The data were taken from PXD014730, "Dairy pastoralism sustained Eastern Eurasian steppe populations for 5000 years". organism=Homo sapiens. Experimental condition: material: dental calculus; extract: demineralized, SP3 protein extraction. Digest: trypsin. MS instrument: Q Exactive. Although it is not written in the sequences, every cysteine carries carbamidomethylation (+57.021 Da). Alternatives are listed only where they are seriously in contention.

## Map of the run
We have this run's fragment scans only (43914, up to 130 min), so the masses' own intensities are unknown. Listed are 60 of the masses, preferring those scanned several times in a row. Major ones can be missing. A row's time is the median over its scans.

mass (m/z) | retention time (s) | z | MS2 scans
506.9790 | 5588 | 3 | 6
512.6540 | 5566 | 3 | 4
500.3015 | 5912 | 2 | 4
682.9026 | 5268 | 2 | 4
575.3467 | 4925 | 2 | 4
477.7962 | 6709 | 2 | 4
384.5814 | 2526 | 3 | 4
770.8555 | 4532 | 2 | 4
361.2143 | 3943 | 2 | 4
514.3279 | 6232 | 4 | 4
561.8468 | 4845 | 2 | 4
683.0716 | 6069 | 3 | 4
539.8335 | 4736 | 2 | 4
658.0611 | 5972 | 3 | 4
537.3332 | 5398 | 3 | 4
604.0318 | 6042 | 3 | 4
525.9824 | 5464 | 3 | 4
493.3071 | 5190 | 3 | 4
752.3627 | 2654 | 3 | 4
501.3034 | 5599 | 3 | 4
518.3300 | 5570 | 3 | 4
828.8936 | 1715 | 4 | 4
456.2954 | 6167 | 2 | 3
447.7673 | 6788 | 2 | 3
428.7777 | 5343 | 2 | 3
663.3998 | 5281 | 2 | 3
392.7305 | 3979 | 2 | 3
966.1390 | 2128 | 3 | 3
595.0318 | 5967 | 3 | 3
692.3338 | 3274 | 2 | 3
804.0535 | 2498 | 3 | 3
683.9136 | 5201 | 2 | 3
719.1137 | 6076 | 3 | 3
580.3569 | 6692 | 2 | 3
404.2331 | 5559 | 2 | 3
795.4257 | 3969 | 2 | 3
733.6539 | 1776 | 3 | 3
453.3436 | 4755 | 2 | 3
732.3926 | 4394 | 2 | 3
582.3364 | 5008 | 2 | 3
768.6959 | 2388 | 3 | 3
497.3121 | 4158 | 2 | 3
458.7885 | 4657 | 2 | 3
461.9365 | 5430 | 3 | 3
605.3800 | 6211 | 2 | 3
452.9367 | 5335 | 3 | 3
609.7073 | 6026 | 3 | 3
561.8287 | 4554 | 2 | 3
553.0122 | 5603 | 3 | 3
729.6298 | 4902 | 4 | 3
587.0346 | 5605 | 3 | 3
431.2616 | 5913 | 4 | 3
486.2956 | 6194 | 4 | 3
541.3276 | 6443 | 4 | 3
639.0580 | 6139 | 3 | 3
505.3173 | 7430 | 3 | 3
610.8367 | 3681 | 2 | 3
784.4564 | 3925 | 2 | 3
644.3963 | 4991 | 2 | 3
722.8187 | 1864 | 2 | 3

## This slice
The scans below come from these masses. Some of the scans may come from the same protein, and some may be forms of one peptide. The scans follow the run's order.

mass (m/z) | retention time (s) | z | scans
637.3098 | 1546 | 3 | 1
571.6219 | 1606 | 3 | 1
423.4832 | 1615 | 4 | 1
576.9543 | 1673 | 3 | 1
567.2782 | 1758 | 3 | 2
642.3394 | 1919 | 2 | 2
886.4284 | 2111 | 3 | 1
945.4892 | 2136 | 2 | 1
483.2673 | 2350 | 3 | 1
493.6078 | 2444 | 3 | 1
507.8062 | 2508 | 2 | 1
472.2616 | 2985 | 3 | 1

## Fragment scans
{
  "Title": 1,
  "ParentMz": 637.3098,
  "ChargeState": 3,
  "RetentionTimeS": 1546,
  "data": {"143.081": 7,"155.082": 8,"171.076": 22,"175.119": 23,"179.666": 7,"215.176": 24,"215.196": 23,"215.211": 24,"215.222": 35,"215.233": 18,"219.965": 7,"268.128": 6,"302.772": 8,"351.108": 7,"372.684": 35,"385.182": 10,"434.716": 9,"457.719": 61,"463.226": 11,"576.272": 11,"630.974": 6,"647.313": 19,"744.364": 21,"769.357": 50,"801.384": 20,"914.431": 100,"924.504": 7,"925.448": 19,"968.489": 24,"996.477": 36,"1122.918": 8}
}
Peak assignments:
* 175.119 = y1 +R
* 576.272 = y6
* 647.313 = y7 +A
* 744.364 = y8 +P
* 372.684 = y8(2+)
* 801.384 = y9 +G
* 914.431 = y10 +P(+15.99)
* 457.719 = y10(2+)
* 769.357 = b9
* 385.182 = b9(2+)
* 434.716 = b10(2+) +V
* 925.448 = b11 +G
* 463.226 = b11(2+)
* 996.477 = b12 +A
* 968.489 = a12
* 143.081 = internal-P(+15.99)G-CO
* 155.082 = internal-GP
* 171.076 = internal-P(+15.99)G
* 268.128 = internal-P(+15.99)GP
Proposed peptide: DGARGAP(+15.99)GAVGAP(+15.99)GPAGATGDR (0.35)

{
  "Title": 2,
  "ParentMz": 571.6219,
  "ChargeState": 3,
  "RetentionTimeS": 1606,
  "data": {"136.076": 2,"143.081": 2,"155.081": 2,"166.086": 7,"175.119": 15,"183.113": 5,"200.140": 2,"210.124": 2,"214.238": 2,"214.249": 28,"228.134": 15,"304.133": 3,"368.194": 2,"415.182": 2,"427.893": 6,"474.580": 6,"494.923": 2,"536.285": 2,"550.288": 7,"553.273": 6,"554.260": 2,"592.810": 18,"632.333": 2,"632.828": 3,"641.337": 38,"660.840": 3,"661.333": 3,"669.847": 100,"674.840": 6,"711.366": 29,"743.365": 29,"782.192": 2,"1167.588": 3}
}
Peak assignments:
* 175.119 = y1 +R
* 536.285 = y12(2+)
* 592.810 = y13(2+) +P(+15.99)
* 641.337 = y14(2+) +P
* 669.847 = y15(2+) +G
* 743.365 = y16(2+) +M(+15.99)
* 228.134 = b3 +AGV
* 1167.588 = y13-NH3
* 632.333 = y14-H2O(2+)
* 632.828 = y14-NH3(2+)
* 660.840 = y15-H2O(2+)
* 661.333 = y15-NH3(2+)
* 711.366 = y16-CH4SO(2+)
* 210.124 = b3-H2O
* 368.194 = b5-CH4SO
* 200.140 = a3
* 550.288 = precursor-CH4SO(3+)
* 155.081 = internal-GP
* 304.133 = internal-GVM(+15.99)
Proposed peptide: AGVM(+15.99)GPP(+15.99)GSRGASGPAGVR (0.40)

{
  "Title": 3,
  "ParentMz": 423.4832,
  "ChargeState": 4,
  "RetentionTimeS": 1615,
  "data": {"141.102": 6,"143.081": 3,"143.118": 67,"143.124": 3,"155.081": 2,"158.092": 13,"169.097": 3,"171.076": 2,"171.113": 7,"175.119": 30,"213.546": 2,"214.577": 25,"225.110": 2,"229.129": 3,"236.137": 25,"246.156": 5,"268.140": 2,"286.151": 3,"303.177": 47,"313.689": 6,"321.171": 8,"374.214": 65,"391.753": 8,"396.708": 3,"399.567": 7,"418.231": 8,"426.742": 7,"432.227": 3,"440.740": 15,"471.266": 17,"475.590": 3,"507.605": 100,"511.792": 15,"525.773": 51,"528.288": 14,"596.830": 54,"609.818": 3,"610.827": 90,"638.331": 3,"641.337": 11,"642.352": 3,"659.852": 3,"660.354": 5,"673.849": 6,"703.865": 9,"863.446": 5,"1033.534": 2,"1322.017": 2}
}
Peak assignments:
* 175.119 = y1 +R
* 246.156 = y2 +A
* 303.177 = y3 +G
* 374.214 = y4 +A
* 471.266 = y5 +P
* 236.137 = y5(2+)
* 528.288 = y6 +G
* 641.337 = y7 +P(+15.99)
* 321.171 = y7(2+)
* 507.605 = y16(3+)
* 171.113 = b2 +GL
* 610.827 = b13(2+)
* 158.092 = y1-NH3
* 229.129 = y2-NH3
* 286.151 = y3-NH3
* 703.865 = y15-NH3(2+)
* 143.118 = a2
* 141.102 = internal-PA-CO
* 143.081 = internal-P(+15.99)G-CO
* 155.081 = internal-PG
* 169.097 = internal-PA
* 171.076 = internal-P(+15.99)G
Proposed peptide: GLPGERGRVGAP(+15.99)GPAGAR (0.40)

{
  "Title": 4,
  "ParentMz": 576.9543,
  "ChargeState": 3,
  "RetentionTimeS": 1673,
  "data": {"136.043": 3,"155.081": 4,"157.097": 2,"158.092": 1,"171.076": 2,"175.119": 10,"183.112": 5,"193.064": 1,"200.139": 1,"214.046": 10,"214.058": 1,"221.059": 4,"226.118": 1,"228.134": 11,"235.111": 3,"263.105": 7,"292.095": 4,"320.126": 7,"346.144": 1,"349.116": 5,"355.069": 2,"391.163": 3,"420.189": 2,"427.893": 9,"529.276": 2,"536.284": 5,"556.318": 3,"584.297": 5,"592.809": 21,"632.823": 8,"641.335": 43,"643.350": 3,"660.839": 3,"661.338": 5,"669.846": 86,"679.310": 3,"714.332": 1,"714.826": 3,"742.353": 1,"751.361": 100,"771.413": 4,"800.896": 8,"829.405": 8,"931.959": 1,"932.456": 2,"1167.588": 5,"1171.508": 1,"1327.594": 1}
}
Peak assignments: no ion series assigned
Proposed peptide: none found

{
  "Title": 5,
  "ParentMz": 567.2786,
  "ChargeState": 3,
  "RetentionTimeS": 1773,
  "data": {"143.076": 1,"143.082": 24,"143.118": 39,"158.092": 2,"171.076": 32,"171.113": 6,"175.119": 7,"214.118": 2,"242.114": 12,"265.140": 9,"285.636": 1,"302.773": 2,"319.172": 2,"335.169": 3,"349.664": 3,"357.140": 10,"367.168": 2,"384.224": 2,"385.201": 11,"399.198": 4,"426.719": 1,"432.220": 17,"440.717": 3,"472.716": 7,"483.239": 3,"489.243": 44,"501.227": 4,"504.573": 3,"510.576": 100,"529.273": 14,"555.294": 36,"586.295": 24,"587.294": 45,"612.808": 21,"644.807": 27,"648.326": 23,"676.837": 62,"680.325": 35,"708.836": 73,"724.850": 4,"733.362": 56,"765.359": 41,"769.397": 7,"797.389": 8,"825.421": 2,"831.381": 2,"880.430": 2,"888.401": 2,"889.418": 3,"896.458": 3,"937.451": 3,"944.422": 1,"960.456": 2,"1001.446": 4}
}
Peak assignments:
* 175.119 = y1 +R
* 319.172 = y3 +GS
* 432.220 = y4 +P(+15.99)
* 529.273 = y5 +P
* 265.140 = y5(2+)
* 586.295 = y6 +G
* 367.168 = y7(2+) +M(+15.99)
* 889.418 = y9 +GV
* 960.456 = y10 +A
* 587.294 = y12(2+) +GR
* 644.807 = y13(2+) +D
* 680.325 = y14(2+) +A
* 708.836 = y15(2+) +G
* 765.359 = y16(2+) +P(+15.99)
* 510.576 = y16(3+)
* 171.113 = b2 +GL
* 158.092 = y1-NH3
* 335.169 = y7-CH4SO(2+)
* 825.421 = y9-CH4SO
* 896.458 = y10-CH4SO
* 555.294 = y12-CH4SO(2+)
* 612.808 = y13-CH4SO(2+)
* 648.326 = y14-CH4SO(2+)
* 676.837 = y15-CH4SO(2+)
* 733.362 = y16-CH4SO(2+)
* 143.118 = a2
* 143.082 = internal-P(+15.99)G-CO
* 171.076 = internal-P(+15.99)G
* 242.114 = internal-P(+15.99)GA
* 357.140 = internal-P(+15.99)GAD
Proposed peptide: GLP(+15.99)GADGRAGVM(+15.99)GPP(+15.99)GSR (0.75)

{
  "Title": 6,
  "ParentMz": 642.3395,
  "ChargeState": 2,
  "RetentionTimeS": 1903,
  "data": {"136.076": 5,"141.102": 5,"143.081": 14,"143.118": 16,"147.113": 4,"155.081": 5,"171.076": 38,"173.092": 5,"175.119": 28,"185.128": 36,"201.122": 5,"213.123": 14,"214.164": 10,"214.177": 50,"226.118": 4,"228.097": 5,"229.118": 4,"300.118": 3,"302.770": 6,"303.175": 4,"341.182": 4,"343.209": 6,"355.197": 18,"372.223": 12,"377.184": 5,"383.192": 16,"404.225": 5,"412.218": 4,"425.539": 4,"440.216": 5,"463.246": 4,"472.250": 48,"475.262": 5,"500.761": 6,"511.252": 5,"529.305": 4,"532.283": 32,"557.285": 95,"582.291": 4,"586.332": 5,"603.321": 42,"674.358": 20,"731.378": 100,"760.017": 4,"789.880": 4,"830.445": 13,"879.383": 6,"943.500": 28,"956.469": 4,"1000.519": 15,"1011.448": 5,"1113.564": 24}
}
Peak assignments:
* 175.119 = y1 +R
* 303.175 = y3 +GA
* 404.225 = y4 +T
* 475.262 = y5 +A
* 532.283 = y6 +G
* 603.321 = y7 +A
* 674.358 = y8 +A
* 731.378 = y9 +G
* 830.445 = y10 +V
* 943.500 = y11 +P(+15.99)
* 472.250 = y11(2+)
* 1000.519 = y12 +G
* 500.761 = y12(2+)
* 1113.564 = y13 +P(+15.99)
* 557.285 = y13(2+)
* 341.182 = b4
* 463.246 = y11-H2O(2+)
* 143.118 = a2
* 143.081 = internal-AA
* 155.081 = internal-AT-H2O
* 171.076 = internal-P(+15.99)G
* 173.092 = internal-AT
* 185.128 = internal-P(+15.99)V-CO
* 213.123 = internal-P(+15.99)V
* 383.192 = internal-P(+15.99)GP(+15.99)V
* 412.218 = internal-P(+15.99)VGAA
* 440.216 = internal-P(+15.99)GP(+15.99)VG
* 511.252 = internal-P(+15.99)GP(+15.99)VGA
Proposed peptide: GIP(+15.99)GP(+15.99)VGAAGATGAR (0.90)

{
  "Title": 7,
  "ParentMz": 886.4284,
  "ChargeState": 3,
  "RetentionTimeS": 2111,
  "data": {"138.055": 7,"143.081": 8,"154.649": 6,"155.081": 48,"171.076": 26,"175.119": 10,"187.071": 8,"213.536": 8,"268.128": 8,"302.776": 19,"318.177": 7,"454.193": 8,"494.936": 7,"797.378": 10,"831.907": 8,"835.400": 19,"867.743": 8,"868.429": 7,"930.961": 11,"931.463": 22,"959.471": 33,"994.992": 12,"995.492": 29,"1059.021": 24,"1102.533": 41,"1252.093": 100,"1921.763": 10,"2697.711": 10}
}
Peak assignments:
* 318.177 = y3 +GNK
* 797.378 = y8
* 831.907 = y18(2+)
* 959.471 = y21(2+) +GPT
* 994.992 = y22(2+) +A
* 1059.021 = y24(2+) +GA
* 1102.533 = y25(2+) +S
* 1252.093 = y28(2+) +P(+15.99)GE
* 155.081 = b2 +GP
* 268.128 = b3 +P(+15.99)
* 454.193 = b5 +GE
* 143.081 = internal-AA
* 171.076 = internal-P(+15.99)G
* 187.071 = internal-GE
* 995.492 = y22(2+) isotope
Proposed peptide: GPP(+15.99)GESGAAGPTGPIGSRGPSGPP(+15.99)GPDGNK (0.35)

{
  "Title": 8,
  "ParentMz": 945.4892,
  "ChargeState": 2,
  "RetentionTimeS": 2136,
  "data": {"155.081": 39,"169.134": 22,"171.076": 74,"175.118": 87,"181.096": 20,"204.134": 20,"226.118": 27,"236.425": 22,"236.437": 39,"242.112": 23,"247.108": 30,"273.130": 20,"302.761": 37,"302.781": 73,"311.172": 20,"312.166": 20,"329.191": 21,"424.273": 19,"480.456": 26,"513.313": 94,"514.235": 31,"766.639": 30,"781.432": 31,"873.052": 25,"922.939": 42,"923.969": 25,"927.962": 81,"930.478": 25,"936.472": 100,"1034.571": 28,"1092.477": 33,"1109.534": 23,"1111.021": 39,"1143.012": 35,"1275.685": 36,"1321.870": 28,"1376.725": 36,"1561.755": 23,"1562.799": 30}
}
Peak assignments:
* 175.118 = y1 +R
* 329.191 = y3 +GP
* 781.432 = y9
* 1034.571 = y12 +GPV
* 1275.685 = y15 +GPS
* 1376.725 = y16 +T
* 1562.799 = y18 +GE
* 514.235 = b5
* 1109.534 = b12
* 1561.755 = b18
* 312.166 = y3-NH3
* 936.472 = precursor-H2O(2+)
* 226.118 = internal-GPA
* 242.112 = internal-GPS
* 311.172 = internal-GPVG
Proposed peptide: GNRGETGPSGPVGPAGAVGPR (0.90)

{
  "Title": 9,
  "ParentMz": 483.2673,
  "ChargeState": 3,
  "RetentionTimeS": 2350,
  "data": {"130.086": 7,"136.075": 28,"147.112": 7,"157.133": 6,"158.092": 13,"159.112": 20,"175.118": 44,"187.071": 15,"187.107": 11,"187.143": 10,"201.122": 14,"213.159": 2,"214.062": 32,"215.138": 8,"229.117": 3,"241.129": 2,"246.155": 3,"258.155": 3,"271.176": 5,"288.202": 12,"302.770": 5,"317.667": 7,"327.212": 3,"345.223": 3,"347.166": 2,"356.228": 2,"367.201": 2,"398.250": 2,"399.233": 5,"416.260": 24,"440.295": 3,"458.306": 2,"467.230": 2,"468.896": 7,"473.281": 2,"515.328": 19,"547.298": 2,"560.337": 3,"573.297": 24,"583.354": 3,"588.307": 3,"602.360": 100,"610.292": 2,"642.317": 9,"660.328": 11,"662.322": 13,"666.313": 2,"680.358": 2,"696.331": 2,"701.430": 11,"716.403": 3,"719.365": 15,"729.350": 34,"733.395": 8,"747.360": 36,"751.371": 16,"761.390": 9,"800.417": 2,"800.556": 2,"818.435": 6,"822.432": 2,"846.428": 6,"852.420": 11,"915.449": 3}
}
Peak assignments:
* 175.118 = y1 +R
* 288.202 = y2 +L
* 416.260 = y3 +Q
* 515.328 = y4 +V
* 602.360 = y5 +S
* 701.430 = y6 +V
* 258.155 = b2 +TR
* 573.297 = b5 +VTD
* 660.328 = b6 +S
* 747.360 = b7 +S
* 846.428 = b8 +V
* 467.230 = b9(2+) +S
* 158.092 = y1-NH3
* 271.176 = y2-NH3
* 398.250 = y3-H2O
* 399.233 = y3-NH3
* 241.129 = b2-NH3
* 642.317 = b6-H2O
* 729.350 = b7-H2O
* 915.449 = b9-H2O
* 719.365 = a7
* 818.435 = a8
* 159.112 = internal-SV-CO
* 187.107 = internal-SV
* 201.122 = internal-VT
Proposed peptide: TRVTDSSVSVQLR (0.99)

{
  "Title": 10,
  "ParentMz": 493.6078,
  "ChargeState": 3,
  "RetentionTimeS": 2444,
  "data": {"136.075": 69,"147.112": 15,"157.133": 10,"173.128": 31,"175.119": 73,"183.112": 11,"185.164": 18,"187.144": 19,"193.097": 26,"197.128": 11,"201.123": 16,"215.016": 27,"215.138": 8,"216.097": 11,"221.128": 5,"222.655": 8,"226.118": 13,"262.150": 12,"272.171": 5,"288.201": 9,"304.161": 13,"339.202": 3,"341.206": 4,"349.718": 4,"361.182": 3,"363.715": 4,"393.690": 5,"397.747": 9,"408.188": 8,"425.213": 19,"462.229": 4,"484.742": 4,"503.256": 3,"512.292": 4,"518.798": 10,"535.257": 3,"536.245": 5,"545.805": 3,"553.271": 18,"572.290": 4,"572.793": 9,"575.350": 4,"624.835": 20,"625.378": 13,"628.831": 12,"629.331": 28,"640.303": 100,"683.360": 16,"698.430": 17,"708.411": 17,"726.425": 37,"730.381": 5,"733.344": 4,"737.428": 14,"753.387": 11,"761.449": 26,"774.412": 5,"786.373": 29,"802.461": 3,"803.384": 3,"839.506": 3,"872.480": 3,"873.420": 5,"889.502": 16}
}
Peak assignments:
* 175.119 = y1 +R
* 262.150 = y2 +S
* 425.213 = y3 +Y
* 553.271 = y4 +Q
* 640.303 = y5 +S
* 753.387 = y6 +L
* 484.742 = y8(2+) +NT
* 683.360 = y11(2+) +QRL
* 625.378 = b5
* 726.425 = b6 +T
* 363.715 = b6(2+)
* 839.506 = b7 +L
* 408.188 = y3-NH3
* 535.257 = y4-H2O
* 536.245 = y4-NH3
* 708.411 = b6-H2O
* 518.798 = b9-H2O(2+)
* 698.430 = a6
* 173.128 = internal-LS-CO
* 183.112 = internal-LS-H2O
* 187.144 = internal-TL-CO
* 197.128 = internal-TL-H2O
* 201.123 = internal-LS
* 215.138 = internal-TL
* 216.097 = internal-NT
* 512.292 = internal-QRLN
* 136.075 = immonium Y
Proposed peptide: LQRLNTLSQYSR (0.99)

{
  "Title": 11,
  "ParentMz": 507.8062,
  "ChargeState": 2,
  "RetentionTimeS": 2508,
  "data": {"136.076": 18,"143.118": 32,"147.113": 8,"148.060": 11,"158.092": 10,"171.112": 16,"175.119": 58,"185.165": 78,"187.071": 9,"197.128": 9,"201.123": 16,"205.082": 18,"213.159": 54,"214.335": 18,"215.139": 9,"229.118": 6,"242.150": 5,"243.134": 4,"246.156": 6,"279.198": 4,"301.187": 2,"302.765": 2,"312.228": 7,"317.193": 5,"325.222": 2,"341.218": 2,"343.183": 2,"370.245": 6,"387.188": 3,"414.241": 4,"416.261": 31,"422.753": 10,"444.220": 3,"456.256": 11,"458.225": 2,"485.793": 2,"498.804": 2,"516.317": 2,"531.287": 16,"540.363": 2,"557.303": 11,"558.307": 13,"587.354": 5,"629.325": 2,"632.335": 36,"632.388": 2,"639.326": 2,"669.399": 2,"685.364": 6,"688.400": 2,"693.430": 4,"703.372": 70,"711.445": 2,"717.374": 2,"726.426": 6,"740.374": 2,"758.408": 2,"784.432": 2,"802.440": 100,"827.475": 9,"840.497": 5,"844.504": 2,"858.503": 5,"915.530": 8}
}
Peak assignments:
* 175.119 = y1 +R
* 246.156 = y2 +A
* 317.193 = y3 +A
* 416.261 = y4 +V
* 531.287 = y5 +N(+0.98)
* 632.335 = y6 +T
* 703.372 = y7 +A
* 802.440 = y8 +V
* 915.530 = y9 +L
* 213.159 = b2 +VL
* 312.228 = b3 +V
* 158.092 = y1-NH3
* 685.364 = y7-H2O
* 343.183 = y7-H2O(2+)
* 784.432 = y8-H2O
* 185.165 = a2
* 143.118 = internal-VA-CO
* 171.112 = internal-VA
* 242.150 = internal-VAA
* 387.188 = internal-VATN(+0.98)
Proposed peptide: VLVATN(+0.98)VAAR (0.90)

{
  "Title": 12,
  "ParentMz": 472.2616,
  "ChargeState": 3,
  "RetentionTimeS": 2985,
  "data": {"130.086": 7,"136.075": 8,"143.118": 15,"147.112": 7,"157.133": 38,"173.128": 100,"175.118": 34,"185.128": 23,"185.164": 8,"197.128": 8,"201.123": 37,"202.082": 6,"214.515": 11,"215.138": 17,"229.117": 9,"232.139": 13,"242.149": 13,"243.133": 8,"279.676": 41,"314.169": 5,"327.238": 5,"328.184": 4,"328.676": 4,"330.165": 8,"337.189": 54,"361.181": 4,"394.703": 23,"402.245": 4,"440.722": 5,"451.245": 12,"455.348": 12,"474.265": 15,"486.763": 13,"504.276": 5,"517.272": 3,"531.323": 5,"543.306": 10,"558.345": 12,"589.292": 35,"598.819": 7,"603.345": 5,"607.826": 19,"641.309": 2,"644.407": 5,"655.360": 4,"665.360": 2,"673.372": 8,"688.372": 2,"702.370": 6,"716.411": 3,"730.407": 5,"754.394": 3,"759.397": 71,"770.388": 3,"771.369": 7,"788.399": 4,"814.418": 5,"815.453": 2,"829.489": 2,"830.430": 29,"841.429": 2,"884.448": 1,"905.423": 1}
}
Peak assignments:
* 175.118 = y1 +R
* 232.139 = y2 +G
* 402.245 = y4 +IG
* 558.345 = y5 +R
* 279.676 = y5(2+)
* 673.372 = y6 +N(+0.98)
* 337.189 = y6(2+)
* 788.399 = y7 +D
* 394.703 = y7(2+)
* 607.826 = y11(2+)
* 201.123 = b2 +VT
* 328.676 = y6-NH3(2+)
* 770.388 = y7-H2O
* 771.369 = y7-NH3
* 841.429 = y8-H2O
* 598.819 = y11-H2O(2+)
* 173.128 = a2
* 197.128 = internal-TI-H2O
* 215.138 = internal-TI
* 243.133 = internal-LE
* 314.169 = internal-LEA
Proposed peptide: VTILEADN(+0.98)RIGGR (0.95)

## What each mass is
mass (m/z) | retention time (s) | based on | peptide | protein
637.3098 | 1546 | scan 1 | DGARGAP(+15.99)GAVGAP(+15.99)GPAGATGDR (only a guess) | COL1A2, if the peptide is right
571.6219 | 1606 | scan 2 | AGVM(+15.99)GPP(+15.99)GSRGASGPAGVR (only a guess) | COL1A2, if the peptide is right
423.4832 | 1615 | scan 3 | GLPGERGRVGAP(+15.99)GPAGAR (only a guess) | COL1A2, if the peptide is right
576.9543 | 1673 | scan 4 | unknown | -
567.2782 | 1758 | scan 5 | GLP(+15.99)GADGRAGVM(+15.99)GPP(+15.99)GSR (uncertain) | COL1A2, if the peptide is right
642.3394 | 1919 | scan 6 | GIP(+15.99)GP(+15.99)VGAAGATGAR | COL1A2
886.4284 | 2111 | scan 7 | GPP(+15.99)GESGAAGPTGPIGSRGPSGPP(+15.99)GPDGNK (only a guess) | COL1A2, if the peptide is right
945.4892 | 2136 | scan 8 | GNRGETGPSGPVGPAGAVGPR | COL1A2
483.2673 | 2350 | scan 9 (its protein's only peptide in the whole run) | TRVTDSSVSVQLR | NCCRP1 (rests on one peptide)
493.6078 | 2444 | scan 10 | LQRLNTLSQYSR | AMBN
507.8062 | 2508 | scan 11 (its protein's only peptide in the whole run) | VLVATN(+0.98)VAAR | DDX50 (or a close relative) (rests on one peptide)
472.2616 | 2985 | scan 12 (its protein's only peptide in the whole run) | VTILEADN(+0.98)RIGGR | IL4I1 (rests on one peptide)

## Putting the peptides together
- Scans 6 and 8: 2 peptides of Collagen alpha-2(I) chain (COL1A2, P08123). These scans cover residues 328-342 and 976-996 of its 1366 residues. Scans 1, 2, 3, 5 and 7 may belong here too.